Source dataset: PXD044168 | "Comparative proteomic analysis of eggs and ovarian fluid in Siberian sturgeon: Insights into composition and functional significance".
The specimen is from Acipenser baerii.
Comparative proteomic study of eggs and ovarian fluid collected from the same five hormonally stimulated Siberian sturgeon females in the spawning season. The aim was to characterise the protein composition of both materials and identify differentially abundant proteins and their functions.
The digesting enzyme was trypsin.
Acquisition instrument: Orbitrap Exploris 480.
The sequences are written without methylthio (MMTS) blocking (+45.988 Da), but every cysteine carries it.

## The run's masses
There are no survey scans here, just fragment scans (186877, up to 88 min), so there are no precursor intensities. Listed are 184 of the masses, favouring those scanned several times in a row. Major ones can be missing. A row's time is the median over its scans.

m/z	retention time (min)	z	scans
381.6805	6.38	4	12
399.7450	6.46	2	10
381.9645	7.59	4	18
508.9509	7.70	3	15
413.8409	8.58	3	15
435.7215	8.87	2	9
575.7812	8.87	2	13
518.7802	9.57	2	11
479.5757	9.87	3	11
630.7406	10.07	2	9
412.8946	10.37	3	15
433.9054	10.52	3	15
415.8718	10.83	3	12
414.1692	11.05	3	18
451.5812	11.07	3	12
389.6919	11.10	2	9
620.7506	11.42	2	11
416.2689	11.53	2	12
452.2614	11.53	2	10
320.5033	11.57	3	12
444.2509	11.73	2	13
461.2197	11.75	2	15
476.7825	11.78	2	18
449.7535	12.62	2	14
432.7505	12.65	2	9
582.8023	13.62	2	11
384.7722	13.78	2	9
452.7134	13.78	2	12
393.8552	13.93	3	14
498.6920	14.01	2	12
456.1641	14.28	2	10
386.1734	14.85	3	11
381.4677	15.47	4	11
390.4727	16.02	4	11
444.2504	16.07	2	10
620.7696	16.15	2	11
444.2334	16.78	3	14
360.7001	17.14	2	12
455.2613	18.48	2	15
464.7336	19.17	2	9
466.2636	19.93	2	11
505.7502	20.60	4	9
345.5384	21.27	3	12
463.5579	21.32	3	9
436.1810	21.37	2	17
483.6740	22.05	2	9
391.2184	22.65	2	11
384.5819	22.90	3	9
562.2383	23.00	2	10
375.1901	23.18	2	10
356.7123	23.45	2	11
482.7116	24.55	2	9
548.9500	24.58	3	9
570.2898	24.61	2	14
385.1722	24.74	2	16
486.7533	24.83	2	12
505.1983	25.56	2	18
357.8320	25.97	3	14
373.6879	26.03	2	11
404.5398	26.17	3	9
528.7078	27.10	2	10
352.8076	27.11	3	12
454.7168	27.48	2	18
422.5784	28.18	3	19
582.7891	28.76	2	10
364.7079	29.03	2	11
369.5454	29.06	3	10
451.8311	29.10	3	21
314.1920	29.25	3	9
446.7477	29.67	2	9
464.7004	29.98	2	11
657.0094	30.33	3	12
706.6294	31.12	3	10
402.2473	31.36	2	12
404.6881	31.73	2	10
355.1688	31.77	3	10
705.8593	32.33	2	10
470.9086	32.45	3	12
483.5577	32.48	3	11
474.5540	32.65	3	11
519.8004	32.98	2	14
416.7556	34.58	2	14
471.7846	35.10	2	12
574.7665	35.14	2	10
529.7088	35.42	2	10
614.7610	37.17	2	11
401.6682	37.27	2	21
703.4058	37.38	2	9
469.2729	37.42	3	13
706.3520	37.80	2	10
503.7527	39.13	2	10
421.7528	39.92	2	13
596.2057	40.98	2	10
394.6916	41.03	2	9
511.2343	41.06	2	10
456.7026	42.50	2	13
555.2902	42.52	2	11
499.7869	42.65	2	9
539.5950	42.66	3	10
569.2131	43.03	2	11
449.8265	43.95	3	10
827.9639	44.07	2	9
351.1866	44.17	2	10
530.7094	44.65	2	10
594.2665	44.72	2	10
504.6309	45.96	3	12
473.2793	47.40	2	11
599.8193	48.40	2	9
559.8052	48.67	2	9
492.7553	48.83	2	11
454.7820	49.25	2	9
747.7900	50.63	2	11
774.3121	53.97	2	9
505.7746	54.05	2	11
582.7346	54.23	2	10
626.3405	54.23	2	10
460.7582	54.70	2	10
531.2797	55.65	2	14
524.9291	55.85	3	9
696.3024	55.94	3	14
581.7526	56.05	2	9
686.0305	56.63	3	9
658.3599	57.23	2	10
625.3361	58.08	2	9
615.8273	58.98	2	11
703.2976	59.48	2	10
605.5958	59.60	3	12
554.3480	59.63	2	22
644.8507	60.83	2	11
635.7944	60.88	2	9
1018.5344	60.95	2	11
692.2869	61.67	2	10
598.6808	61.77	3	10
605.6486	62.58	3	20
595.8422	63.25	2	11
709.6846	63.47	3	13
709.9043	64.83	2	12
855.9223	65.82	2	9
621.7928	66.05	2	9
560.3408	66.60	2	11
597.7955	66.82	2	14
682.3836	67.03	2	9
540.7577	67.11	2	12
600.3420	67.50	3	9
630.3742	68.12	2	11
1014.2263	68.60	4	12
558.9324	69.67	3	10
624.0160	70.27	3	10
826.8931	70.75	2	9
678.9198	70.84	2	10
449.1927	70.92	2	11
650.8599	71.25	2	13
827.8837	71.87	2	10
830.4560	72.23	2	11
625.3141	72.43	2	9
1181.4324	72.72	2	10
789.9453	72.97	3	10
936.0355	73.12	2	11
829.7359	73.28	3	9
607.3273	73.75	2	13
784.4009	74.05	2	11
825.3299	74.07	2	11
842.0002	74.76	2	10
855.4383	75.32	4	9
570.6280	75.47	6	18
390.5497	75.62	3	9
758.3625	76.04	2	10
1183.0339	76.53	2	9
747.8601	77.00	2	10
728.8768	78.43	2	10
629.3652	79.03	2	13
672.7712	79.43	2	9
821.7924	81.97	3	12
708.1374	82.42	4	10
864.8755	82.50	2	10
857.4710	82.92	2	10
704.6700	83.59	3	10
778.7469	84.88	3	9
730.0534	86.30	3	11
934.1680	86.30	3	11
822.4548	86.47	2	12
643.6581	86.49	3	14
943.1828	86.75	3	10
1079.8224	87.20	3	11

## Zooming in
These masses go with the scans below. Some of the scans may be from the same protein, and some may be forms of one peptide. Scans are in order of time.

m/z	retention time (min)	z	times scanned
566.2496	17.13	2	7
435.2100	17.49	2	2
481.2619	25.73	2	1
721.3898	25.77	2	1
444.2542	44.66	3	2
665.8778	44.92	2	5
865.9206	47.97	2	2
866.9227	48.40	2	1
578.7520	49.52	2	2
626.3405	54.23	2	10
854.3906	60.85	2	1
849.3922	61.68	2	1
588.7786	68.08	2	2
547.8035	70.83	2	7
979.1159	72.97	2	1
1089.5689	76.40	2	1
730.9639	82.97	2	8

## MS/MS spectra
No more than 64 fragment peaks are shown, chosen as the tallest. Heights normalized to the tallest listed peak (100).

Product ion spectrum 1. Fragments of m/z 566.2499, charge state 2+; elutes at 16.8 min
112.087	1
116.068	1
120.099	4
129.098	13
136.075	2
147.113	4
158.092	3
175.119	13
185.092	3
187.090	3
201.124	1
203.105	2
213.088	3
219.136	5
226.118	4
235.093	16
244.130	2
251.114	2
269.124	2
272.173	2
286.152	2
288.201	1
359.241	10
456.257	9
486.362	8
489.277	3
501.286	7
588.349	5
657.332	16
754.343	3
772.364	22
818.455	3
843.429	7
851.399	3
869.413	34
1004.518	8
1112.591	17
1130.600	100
Assignment: CLPDSNPSPR
Confidence in the match: 0.99
Source protein: Zona pellucida sperm-binding protein 4-like (Zp4, A0AAD8CQM3, Acipenser oxyrinchus)
Identified fragments:
ion	m/z
imm(R-NH3)	112.087
y1-NH3	158.092
y1	175.119
a2	235.093
y2	272.173
y4	456.257
y6	657.332
y7-H2O	754.343
y7	772.364
y8-H2O	851.399
y8	869.413

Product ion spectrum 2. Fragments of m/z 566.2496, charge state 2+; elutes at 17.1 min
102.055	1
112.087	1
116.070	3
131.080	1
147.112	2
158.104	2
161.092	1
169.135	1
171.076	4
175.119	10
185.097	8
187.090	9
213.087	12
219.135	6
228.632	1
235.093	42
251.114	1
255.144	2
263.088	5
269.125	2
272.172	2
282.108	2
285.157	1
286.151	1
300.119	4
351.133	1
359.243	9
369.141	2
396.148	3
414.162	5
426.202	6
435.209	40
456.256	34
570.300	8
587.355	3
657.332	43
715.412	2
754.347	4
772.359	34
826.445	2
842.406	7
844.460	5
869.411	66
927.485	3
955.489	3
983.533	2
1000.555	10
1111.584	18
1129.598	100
The same precursor as scan 1 and at about the same time. Recurring here: scan 1's y1, y2, y4, y6, y7 and y8.
Assignment: CLPDSNPSPR
Confidence in the match: 0.99
Source protein: Zona pellucida sperm-binding protein 4-like (Zp4, A0AAD8CQM3, Acipenser oxyrinchus)
Identified fragments:
ion	m/z
imm(R-NH3)	112.087
y1	175.119
int PD	213.087
a2	235.093
y2-NH3	255.144
b2	263.088
y2	272.172
int PDS-H2O	282.108
int PDS	300.119
int PDSN	414.162
y8-H2O^2	426.202
y8^2	435.209
y4	456.256
y5	570.300
y6	657.332
y7-H2O	754.347
y7	772.359
y8	869.411
Looks chimeric with: EREQLDALR (2+), giving b2 286.151, y3 359.243, y5 587.355, y6 715.412, b7 842.406, b8 955.489, y8 1000.555

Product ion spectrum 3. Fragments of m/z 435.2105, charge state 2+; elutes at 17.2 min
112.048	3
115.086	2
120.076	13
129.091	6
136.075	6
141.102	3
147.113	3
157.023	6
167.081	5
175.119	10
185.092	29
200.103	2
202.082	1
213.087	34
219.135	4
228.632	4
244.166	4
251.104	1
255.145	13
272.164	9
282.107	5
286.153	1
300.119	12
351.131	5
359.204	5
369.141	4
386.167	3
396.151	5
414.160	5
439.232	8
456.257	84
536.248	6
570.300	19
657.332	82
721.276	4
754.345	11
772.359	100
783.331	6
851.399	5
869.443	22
Against scan 2, this peptide measures about 262.08 Da lighter. The peaks in common include that scan's y1, y4, y5, y6 and y7.
Assignment: PDSNPSPR
Confidence in the match: 0.99
Source protein: Zona pellucida sperm-binding protein 4-like (Zp4, A0AAD8CQM3, Acipenser oxyrinchus)
Identified fragments:
ion	m/z
y1	175.119
a2	185.092
int SN	202.082
b2	213.087
y4^2	228.632
y2-NH3	255.145
b3-H2O	282.107
b3	300.119
y3	359.204
a4	386.167
b4-H2O	396.151
b4	414.160
y4-NH3	439.232
y4	456.257
y5	570.300
y6	657.332
y7-H2O	754.345
y7	772.359

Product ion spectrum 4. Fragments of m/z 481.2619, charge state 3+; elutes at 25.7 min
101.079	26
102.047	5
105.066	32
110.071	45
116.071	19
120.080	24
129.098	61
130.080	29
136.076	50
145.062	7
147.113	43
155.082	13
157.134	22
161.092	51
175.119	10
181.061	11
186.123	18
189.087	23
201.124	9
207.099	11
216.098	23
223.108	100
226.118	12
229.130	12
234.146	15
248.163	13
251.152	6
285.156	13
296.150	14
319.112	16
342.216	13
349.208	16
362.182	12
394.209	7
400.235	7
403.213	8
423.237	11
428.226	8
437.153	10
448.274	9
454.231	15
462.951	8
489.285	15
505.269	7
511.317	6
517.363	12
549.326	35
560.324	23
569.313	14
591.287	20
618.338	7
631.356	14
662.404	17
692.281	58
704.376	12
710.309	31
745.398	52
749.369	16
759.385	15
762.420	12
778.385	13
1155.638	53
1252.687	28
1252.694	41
Assignment: TSPGALDHITVTTK picked at isotope +1
Confidence in the match: 0.99
Source protein: Ribosome-recycling factor, mitochondrial (Mrrf, A0AAD8FR75, Acipenser oxyrinchus)
Identified fragments:
ion	m/z
imm(H)	110.071
y2-NH3^2	116.071
y1	147.113
a2	161.092
b2	189.087
int PGA	226.118
y2	248.163
y3	349.208
y7^2	400.235
y4	448.274
int PGALD	454.231
y5	549.326
y11-H2O^2	569.313
int PGALDH	591.287
y12-NH3^2	618.338
y6	662.404
y11	1155.638
y12	1252.687

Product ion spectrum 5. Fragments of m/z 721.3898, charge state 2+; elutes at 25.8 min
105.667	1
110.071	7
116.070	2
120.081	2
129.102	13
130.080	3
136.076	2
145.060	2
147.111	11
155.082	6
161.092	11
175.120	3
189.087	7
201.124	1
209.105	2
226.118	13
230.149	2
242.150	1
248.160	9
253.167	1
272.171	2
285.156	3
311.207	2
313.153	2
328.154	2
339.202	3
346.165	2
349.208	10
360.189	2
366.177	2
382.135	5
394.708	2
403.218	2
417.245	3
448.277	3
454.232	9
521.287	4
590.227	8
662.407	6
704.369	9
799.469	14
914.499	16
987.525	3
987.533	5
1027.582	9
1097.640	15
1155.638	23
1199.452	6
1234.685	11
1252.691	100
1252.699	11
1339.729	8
Assignment: TSPGALDHITVTTK picked at isotope +1
Confidence in the match: 0.99
Source protein: Ribosome-recycling factor, mitochondrial (Mrrf, A0AAD8FR75, Acipenser oxyrinchus)
Identified fragments:
ion	m/z
imm(H)	110.071
y1-H2O	129.102
y1	147.111
int PG	155.082
a2	161.092
b2	189.087
int TV	201.124
int PGA	226.118
y2-H2O	230.149
int GAL	242.150
y2	248.160
int SPGA	313.153
int PGAL	339.202
y3	349.208
int LDH	366.177
int TVTT	403.218
y4	448.277
int PGALD	454.232
y6	662.407
y7	799.469
y8	914.499
y9	1027.582
y11	1155.638
y12-H2O	1234.685
y12	1252.691
y13	1339.729

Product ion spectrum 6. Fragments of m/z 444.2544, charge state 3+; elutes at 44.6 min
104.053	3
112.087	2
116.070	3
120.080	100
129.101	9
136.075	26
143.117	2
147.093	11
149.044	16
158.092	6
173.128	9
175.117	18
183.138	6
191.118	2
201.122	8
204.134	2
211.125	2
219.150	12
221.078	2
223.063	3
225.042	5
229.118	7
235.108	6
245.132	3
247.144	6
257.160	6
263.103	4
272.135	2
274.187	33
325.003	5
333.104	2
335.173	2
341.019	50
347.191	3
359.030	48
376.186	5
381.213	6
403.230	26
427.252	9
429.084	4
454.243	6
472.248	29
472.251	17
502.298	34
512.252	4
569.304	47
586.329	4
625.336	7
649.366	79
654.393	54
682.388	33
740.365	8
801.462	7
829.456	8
Assignment: SLRDPIFVEVR
Confidence in the match: 0.99
Source protein: Zona pellucida sperm-binding protein 4-like (Zp4, A0AAD8CQM3, Acipenser oxyrinchus)
Identified fragments:
ion	m/z
imm(R-NH3)	112.087
imm(F)	120.080
y1-NH3	158.092
a2	173.128
y1	175.117
b2	201.122
int FV-CO	219.150
int VE	229.118
int FV	247.144
y2-NH3	257.160
int RD	272.135
y2	274.187
int FVE	376.186
y3	403.230
b4-H2O	454.243
b4	472.251
y4	502.298
b5	569.304
y5	649.366
a6	654.393
b6	682.388
a7	801.462
b7	829.456

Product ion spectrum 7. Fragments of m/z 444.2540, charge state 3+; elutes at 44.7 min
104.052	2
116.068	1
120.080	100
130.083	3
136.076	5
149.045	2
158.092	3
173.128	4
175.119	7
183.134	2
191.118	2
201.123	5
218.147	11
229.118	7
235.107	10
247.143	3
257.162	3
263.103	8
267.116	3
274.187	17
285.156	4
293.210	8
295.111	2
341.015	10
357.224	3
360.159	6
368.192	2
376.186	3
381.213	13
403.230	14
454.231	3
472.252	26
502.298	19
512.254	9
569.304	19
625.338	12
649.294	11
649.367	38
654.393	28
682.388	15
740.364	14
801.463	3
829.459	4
Same precursor as scan 6 and at about the same time. Recurring here: that scan's b5, b6, b7, y1, y2, y3, y4 and y5.
Assignment: SLRDPIFVEVR
Confidence in the match: 0.99
Source protein: Zona pellucida sperm-binding protein 4-like (Zp4, A0AAD8CQM3, Acipenser oxyrinchus)
Identified fragments:
ion	m/z
imm(F)	120.080
y1-NH3	158.092
a2	173.128
y1	175.119
b2	201.123
int VE	229.118
int FV	247.143
y2-NH3	257.162
y2	274.187
b5^2	285.156
b3	357.224
int FVE	376.186
y3	403.230
b4	472.252
y4	502.298
b5	569.304
y5	649.367
a6	654.393
b6	682.388
a7	801.463
b7	829.459

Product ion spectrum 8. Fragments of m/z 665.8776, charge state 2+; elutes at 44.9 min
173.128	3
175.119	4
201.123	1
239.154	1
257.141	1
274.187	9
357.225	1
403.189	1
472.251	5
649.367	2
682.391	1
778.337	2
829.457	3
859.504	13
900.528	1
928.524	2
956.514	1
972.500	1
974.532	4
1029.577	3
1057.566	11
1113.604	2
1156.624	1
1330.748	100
The same neutral mass as scan 7, in a different charge state and at about the same time. Recurring here: scan 7's b2, b3, b4, b6, b7, y1, y2 and y5.
Assignment: SLRDPIFVEVR
Confidence in the match: 0.99
Source protein: Zona pellucida sperm-binding protein 4-like (Zp4, A0AAD8CQM3, Acipenser oxyrinchus)
Identified fragments:
ion	m/z
a2	173.128
y1	175.119
b2	201.123
y2	274.187
b3	357.225
b4	472.251
y5	649.367
b6	682.391
b7	829.457
y7	859.504
a8	900.528
b8	928.524
y8-H2O	956.514
y8	974.532
a9	1029.577
b9	1057.566
y9-NH3	1113.604
parent	1330.748

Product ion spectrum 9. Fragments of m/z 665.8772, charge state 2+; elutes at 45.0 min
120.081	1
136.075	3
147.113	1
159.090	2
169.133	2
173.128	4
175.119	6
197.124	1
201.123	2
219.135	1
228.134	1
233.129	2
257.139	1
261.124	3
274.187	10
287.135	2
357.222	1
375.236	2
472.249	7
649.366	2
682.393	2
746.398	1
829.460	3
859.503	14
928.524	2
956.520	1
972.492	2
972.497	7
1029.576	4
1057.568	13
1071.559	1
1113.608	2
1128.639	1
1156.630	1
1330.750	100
Same neutral mass as scan 7, at another charge and at about the same time. The peaks in common include that scan's b2, b3, b4, b6, b7, y1, y2 and y5.
Assignment: SLRDPIFVEVR
Confidence in the match: 0.99
Source protein: Zona pellucida sperm-binding protein 4-like (Zp4, A0AAD8CQM3, Acipenser oxyrinchus)
Identified fragments:
ion	m/z
imm(F)	120.081
a2	173.128
y1	175.119
b2	201.123
y2	274.187
b3	357.222
b4	472.249
y5	649.366
b6	682.393
b7	829.460
y7	859.503
b8	928.524
y8-H2O	956.520
a9	1029.576
b9	1057.568
y9-NH3	1113.608
a10	1128.639
b10	1156.630
parent	1330.750

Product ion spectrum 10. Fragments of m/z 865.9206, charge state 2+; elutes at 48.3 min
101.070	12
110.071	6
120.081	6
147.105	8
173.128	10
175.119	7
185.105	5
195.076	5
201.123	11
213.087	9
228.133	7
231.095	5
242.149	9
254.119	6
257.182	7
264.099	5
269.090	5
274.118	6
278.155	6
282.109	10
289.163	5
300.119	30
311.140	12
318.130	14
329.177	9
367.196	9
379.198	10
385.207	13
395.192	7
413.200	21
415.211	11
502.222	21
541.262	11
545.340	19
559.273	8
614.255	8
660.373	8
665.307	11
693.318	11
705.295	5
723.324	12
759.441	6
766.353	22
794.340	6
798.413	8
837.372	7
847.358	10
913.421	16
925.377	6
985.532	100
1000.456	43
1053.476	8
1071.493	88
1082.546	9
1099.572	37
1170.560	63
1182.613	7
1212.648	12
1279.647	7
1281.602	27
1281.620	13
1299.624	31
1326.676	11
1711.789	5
Assignment: ESGMNLNPEVDGTLVR
Confidence in the match: 0.99
Source protein: Ribosome-recycling factor, mitochondrial (Mrrf, A0AAD8FR75, Acipenser oxyrinchus)
Identified fragments:
ion	m/z
y1	175.119
y5	545.340
b6-H2O	614.255
y6	660.373
y7	759.441
y9	985.532
b10-H2O	1053.476
b10	1071.493
y10-NH3	1082.546
y10	1099.572
y11	1212.648
y12	1326.676
Looks chimeric with: ETSLQVASFTYSHMK (2+), giving y2 278.155, b3 318.130, y3 415.211, b5 559.273, y5 665.307, y6 766.353, y7 913.421, y8 1000.456, y10 1170.560

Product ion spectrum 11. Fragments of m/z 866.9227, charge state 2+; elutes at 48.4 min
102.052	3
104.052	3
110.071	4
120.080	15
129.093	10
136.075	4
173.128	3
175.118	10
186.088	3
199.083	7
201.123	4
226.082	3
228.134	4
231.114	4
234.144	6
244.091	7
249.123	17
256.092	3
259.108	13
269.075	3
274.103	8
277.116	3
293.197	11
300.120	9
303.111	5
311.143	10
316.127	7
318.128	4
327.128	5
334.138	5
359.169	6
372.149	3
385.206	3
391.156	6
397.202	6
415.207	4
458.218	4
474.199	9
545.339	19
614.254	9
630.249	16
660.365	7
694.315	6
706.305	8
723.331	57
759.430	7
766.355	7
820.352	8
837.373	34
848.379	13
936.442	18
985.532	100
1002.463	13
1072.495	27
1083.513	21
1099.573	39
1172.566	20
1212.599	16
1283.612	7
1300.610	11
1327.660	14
Assignment: ESGMNLNPEVDGTLVR picked at isotope +2
Confidence in the match: 0.80
Competing matches: ESGMN[Deamidated]LNPEVDGTLVR picked at isotope +1 (prob. 0.10)
A deamidated peptide is hard to tell from a heavier isotope of the unmodified one.
Source protein: Ribosome-recycling factor, mitochondrial (Mrrf, A0AAD8FR75, Acipenser oxyrinchus)
Identified fragments (first sequence):
ion	m/z
imm(M)	104.052
y1	175.118
b3-H2O	256.092
b3	274.103
int GMN	303.111
y5	545.339
b6-H2O	614.254
y6	660.365
y7	759.430
y9	985.532
y10	1099.573

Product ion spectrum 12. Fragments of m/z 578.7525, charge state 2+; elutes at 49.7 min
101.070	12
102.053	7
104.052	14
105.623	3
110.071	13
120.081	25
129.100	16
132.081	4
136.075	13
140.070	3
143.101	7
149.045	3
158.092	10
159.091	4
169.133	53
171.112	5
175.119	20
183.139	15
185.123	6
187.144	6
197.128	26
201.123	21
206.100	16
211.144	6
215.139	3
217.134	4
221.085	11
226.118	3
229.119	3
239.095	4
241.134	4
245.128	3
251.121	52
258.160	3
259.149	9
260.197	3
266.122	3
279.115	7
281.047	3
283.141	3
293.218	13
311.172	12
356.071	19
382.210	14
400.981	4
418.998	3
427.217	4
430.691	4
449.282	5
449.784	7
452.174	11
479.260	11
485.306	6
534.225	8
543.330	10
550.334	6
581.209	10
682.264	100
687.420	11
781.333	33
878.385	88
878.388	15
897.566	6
Assignment: MFPVTECGAR
Confidence in the match: 0.99
Source protein: Zona pellucida sperm-binding protein 4-like (Zp4, A0AAD8CQM3, Acipenser oxyrinchus)
Identified fragments:
ion	m/z
imm(M)	104.052
imm(F)	120.081
y1-NH3	158.092
int PV-CO	169.133
y1	175.119
int PV	197.128
int VT	201.123
int FP-CO	217.134
int FP	245.128
a2	251.121
b2	279.115
int PVTE	427.217
y8-H2O^2	430.691
y4	452.174
y6	682.264
y7	781.333
y8	878.385

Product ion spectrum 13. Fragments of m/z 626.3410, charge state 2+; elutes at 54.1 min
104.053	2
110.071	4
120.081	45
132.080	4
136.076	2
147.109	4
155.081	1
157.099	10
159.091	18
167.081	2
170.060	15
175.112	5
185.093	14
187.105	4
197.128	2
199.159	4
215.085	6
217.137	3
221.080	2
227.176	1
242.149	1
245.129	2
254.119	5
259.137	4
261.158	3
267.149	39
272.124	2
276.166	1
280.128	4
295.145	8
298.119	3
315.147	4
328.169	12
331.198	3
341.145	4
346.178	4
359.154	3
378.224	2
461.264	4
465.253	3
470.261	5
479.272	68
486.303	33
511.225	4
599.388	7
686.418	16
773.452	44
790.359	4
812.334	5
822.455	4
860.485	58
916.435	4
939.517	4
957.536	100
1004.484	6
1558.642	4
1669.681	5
Assignment: FFPSSSLPLTR
Confidence in the match: 0.99
Source protein: Zona pellucida sperm-binding protein 4-like (Zp4, A0AAD8CQM3, Acipenser oxyrinchus)
Identified fragments:
ion	m/z
imm(F)	120.081
int PS-H2O	167.081
int PS	185.093
int FP	245.129
y2-NH3	259.137
a2	267.149
int PSS	272.124
y2	276.166
b2	295.145
int PSSS	359.154
y7-H2O^2	378.224
y9^2	479.272
y4	486.303
y5	599.388
y6	686.418
y7	773.452
y8	860.485
y9	957.536

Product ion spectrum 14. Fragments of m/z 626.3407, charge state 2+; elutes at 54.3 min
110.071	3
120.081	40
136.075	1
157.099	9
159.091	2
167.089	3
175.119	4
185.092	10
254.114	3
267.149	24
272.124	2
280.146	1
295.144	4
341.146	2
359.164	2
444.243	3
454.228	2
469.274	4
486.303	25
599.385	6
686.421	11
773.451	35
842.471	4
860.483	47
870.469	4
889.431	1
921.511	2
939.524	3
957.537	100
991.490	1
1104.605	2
Same precursor as scan 13 and at about the same time. Recurring here: scan 13's b2, y4, y5, y6, y7, y8 and y9.
Assignment: FFPSSSLPLTR
Confidence in the match: 0.99
Source protein: Zona pellucida sperm-binding protein 4-like (Zp4, A0AAD8CQM3, Acipenser oxyrinchus)
Identified fragments:
ion	m/z
imm(F)	120.081
int PS-CO	157.099
y1	175.119
int PS	185.092
int PSS-H2O	254.114
a2	267.149
int PSS	272.124
b2	295.144
y4-NH3	469.274
y4	486.303
y5	599.385
y6	686.421
y7	773.451
y8-H2O	842.471
y8	860.483
y9-H2O	939.524
y9	957.537
y10	1104.605

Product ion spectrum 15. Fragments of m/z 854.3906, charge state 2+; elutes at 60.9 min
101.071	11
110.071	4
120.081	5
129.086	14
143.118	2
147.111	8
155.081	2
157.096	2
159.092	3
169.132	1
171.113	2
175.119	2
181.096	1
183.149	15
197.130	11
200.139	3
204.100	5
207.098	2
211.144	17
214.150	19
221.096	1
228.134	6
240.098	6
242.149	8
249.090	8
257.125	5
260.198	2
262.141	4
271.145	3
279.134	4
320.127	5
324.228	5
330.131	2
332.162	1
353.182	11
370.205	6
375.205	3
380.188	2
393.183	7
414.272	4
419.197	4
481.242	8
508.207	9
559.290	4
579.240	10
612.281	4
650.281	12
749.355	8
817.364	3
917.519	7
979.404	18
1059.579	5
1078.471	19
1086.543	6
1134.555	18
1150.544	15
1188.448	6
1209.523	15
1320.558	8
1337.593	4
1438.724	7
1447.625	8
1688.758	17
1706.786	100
Assignment: QIQQMVDDVAADMDK picked at isotope +1
Confidence in the match: 0.99
Source protein: Ribosome-recycling factor, mitochondrial (Mrrf, A0AAD8FR75, Acipenser oxyrinchus)
Identified fragments:
ion	m/z
a1	101.071
y1	147.111
b2	242.149
y2	262.141
int VDD	330.131
b3-NH3	353.182
b3	370.205
y3	393.183
b4-NH3	481.242
y4	508.207
y5	579.240
b5-NH3	612.281
y6	650.281
y7	749.355
y9	979.404
y10	1078.471
y11	1209.523
y12-NH3	1320.558
y12	1337.593
y13-H2O	1447.625

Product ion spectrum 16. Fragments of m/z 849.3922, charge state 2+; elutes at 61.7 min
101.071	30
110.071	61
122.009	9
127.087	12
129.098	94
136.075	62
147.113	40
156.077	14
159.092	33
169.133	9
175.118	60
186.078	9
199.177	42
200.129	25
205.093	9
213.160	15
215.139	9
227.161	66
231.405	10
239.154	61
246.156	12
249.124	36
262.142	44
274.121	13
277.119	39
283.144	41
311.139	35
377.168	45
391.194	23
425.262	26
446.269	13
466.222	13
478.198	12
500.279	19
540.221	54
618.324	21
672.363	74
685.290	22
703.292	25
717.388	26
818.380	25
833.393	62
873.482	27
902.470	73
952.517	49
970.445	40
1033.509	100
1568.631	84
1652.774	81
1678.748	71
Assignment: FESNWMNAVNLSER picked at isotope +1
Confidence in the match: 0.99
Source protein: Direct IAP-binding protein with low pI (EOD39_18886, A0A444UZL5, Acipenser ruthenus)
Identified fragments:
ion	m/z
imm(W)	159.092
y1	175.118
a2	249.124
b2	277.119
y3	391.194
b4	478.198
y5	618.324
y6	717.388
y8	902.470
y9	1033.509

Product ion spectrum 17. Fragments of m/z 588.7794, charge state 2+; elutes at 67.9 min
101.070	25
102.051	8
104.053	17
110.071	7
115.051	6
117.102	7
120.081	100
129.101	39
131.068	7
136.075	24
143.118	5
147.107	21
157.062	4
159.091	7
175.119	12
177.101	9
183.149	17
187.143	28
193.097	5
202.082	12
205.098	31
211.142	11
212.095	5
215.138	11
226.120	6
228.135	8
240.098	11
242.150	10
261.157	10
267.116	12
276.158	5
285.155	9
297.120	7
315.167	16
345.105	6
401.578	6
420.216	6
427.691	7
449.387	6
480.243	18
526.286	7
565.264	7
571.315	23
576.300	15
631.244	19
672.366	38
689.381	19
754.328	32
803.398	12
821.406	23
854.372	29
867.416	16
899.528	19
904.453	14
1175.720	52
Assignment: no confident match

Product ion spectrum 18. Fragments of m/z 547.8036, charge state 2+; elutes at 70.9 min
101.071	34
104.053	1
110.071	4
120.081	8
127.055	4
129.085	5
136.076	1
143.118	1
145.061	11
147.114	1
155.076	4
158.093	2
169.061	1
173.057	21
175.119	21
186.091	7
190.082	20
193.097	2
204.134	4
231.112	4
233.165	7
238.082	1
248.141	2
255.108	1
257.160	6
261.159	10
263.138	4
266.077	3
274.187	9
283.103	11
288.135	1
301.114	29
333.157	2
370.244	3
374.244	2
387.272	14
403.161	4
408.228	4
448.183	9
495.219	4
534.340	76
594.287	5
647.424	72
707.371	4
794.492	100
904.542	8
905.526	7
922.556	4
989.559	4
Assignment: DGQFIFLVR
Confidence in the match: 0.99
Source protein: Zona pellucida sperm-binding protein 4-like (Zp4, A0AAD8CQM3, Acipenser oxyrinchus)
Identified fragments:
ion	m/z
imm(Q)	101.071
imm(F)	120.081
a2	145.061
y1-NH3	158.093
b2	173.057
y1	175.119
int FI-CO	233.165
y2-NH3	257.160
int FI	261.159
y2	274.187
b3-H2O	283.103
b3	301.114
int GQF	333.157
y3-NH3	370.244
int IFL	374.244
y3	387.272
int FIF	408.228
b4	448.183
y4	534.340
y5	647.424
y6	794.492
y7-NH3	905.526
y7	922.556

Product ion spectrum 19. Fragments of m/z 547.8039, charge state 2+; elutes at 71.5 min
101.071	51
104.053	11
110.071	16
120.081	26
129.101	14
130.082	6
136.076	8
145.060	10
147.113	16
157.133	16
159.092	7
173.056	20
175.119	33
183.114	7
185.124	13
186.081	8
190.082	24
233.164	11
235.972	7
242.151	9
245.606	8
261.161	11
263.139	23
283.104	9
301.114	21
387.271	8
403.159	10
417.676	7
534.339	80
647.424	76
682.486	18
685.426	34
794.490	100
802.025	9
The same precursor as scan 18. Shared peaks include scan 18's b2, b3, y1, y3, y4, y5 and y6.
Assignment: DGQFIFLVR
Confidence in the match: 0.99
Source protein: Zona pellucida sperm-binding protein 4-like (Zp4, A0AAD8CQM3, Acipenser oxyrinchus)
Identified fragments:
ion	m/z
imm(Q)	101.071
imm(F)	120.081
a2	145.060
b2	173.056
y1	175.119
int FI-CO	233.164
int FI	261.161
b3-H2O	283.104
b3	301.114
y3	387.271
y4	534.339
y5	647.424
y6	794.490

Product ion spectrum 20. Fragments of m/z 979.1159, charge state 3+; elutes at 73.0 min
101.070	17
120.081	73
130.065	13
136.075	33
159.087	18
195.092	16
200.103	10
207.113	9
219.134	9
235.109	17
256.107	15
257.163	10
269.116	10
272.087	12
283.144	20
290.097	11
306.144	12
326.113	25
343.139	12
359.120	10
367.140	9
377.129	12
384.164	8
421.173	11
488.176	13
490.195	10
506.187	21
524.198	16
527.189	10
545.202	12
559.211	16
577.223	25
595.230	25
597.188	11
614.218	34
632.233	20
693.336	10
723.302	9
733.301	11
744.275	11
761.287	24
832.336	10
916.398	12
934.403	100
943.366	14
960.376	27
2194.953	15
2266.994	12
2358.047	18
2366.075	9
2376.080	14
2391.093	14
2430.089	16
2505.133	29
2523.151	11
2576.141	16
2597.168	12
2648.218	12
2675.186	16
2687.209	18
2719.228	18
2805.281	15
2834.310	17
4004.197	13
Assignment: TWQEAQSYCRNQSRDLPSIHDQAR
Confidence in the match: 0.60
Source protein: Macrophage mannose receptor 1-like (AOXY_G32303, A0AAD8CHE3, Acipenser oxyrinchus), if the peptide is right
Identified fragments:
ion	m/z
imm(Q)	101.070
imm(Y)	136.075
y20	2391.093
b20-NH3	2430.089
y22	2648.218
y23	2834.310

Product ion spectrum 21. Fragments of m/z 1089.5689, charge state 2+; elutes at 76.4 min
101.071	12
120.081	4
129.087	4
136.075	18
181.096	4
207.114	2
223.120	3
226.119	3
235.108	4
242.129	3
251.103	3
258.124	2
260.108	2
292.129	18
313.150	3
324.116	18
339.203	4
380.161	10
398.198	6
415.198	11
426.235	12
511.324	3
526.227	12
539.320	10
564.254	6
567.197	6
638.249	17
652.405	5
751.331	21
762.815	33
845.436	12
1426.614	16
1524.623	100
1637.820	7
Assignment: SPQLILVNMTSFPEATAAASK picked at isotope +2
Confidence in the match: 0.90
Source protein: Ribosome-recycling factor, mitochondrial (Mrrf, A0AAD8FR75, Acipenser oxyrinchus)
Identified fragments:
ion	m/z
imm(Q)	101.071
imm(F)	120.081
b3	313.150
b4	426.235
a5	511.324
b5	539.320
b6	652.405
y9	845.436
y16	1637.820

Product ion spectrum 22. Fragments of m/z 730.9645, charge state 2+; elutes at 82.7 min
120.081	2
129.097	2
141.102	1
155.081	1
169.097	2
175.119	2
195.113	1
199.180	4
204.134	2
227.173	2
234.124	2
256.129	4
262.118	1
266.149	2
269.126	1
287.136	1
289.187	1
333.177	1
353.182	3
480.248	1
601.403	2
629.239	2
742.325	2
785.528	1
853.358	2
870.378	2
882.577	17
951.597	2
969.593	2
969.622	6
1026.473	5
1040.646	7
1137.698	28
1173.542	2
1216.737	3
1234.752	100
Assignment: ILPPASPALSLILR
Confidence in the match: 0.99
Source protein: Zona pellucida sperm-binding protein 4-like (Zp4, A0AAD8CQM3, Acipenser oxyrinchus)
Identified fragments:
ion	m/z
int PA-CO	141.102
int PA	169.097
y1	175.119
int PP	195.113
a2	199.180
b2	227.173
int PAS	256.129
int PPA	266.149
int PPAS	353.182
y5	601.403
y7	785.528
y8	882.577
y9-H2O	951.597
y10	1040.646
y11	1137.698
y12-H2O	1216.737
y12	1234.752
Looks chimeric with: ATNFGVQLCFEGK (2+), giving y2 204.134, b3 287.136, y3 333.177, y4 480.248, y5 629.239, y6 742.325, y9 1026.473, y10 1173.542

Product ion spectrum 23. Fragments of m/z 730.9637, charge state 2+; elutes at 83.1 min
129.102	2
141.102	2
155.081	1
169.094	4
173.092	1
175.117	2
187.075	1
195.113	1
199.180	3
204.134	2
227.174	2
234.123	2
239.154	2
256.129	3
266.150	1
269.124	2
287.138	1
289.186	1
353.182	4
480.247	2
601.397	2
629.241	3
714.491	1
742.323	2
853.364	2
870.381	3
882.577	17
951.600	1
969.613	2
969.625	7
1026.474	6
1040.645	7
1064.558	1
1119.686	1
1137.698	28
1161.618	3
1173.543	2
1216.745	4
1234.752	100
Same precursor as scan 22 and at about the same time. Recurring here: scan 22's b2, y1, y5, y8, y10, y11 and y12.
Assignment: ILPPASPALSLILR
Confidence in the match: 0.99
Source protein: Zona pellucida sperm-binding protein 4-like (Zp4, A0AAD8CQM3, Acipenser oxyrinchus)
Identified fragments:
ion	m/z
y1	175.117
int PP	195.113
a2	199.180
b2	227.174
int PAS	256.129
int PPA	266.150
int PPAS	353.182
y5	601.397
y6	714.491
y8	882.577
y9-H2O	951.600
y9	969.613
y10	1040.645
y11-H2O	1119.686
y11	1137.698
y12-H2O	1216.745
y12	1234.752
Looks chimeric with: ATNFGVQLCFEGK (2+), giving b2 173.092, y2 204.134, y4 480.247, y5 629.241, y6 742.323, y7 870.381, y9 1026.474, y10 1173.543

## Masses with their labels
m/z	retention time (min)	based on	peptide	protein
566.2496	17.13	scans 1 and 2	CLPDSNPSPR	Zp4
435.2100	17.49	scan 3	PDSNPSPR	Zp4
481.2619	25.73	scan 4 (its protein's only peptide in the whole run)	TSPGALDHITVTTK picked at isotope +1	Mrrf (rests on one peptide)
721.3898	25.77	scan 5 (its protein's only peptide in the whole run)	TSPGALDHITVTTK picked at isotope +1	Mrrf (rests on one peptide)
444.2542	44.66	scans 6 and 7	SLRDPIFVEVR	Zp4
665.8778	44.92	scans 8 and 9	SLRDPIFVEVR	Zp4
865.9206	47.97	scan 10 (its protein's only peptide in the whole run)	ESGMNLNPEVDGTLVR	Mrrf (rests on one peptide)
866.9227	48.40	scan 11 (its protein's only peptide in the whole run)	ESGMNLNPEVDGTLVR picked at isotope +2 (uncertain)	Mrrf (rests on one peptide)
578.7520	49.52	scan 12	MFPVTECGAR	Zp4
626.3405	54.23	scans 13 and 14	FFPSSSLPLTR	Zp4
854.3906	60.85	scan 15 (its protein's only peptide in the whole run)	QIQQMVDDVAADMDK picked at isotope +1	Mrrf (rests on one peptide)
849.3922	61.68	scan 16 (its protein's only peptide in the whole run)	FESNWMNAVNLSER picked at isotope +1	Direct IAP-binding protein with low pI (A0A444UZL5) (rests on one peptide)
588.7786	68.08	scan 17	not assigned	-
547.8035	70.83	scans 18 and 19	DGQFIFLVR	Zp4
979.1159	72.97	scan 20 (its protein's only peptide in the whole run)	TWQEAQSYCRNQSRDLPSIHDQAR (uncertain)	Macrophage mannose receptor 1-like (A0AAD8CHE3), if the peptide is right (rests on one peptide)
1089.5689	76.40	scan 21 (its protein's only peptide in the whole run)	SPQLILVNMTSFPEATAAASK picked at isotope +2	Mrrf (rests on one peptide)
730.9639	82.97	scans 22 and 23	ILPPASPALSLILR	Zp4

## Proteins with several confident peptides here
- Scans 1, 2, 3, 6, 7, 8, 9, 12, 13, 14, 18, 19, 22 and 23: 7 peptides of Zona pellucida sperm-binding protein 4-like (Zp4, A0AAD8CQM3, Acipenser oxyrinchus). These scans cover residues 198-206, 240-249, 335-370 and 456-465 of its 564 residues.
- Scans 4, 5, 10, 11, 15 and 21: 4 peptides of Ribosome-recycling factor, mitochondrial (Mrrf, A0AAD8FR75, Acipenser oxyrinchus). These scans cover residues 111-124, 140-160, 164-179 and 237-251 of its 290 residues.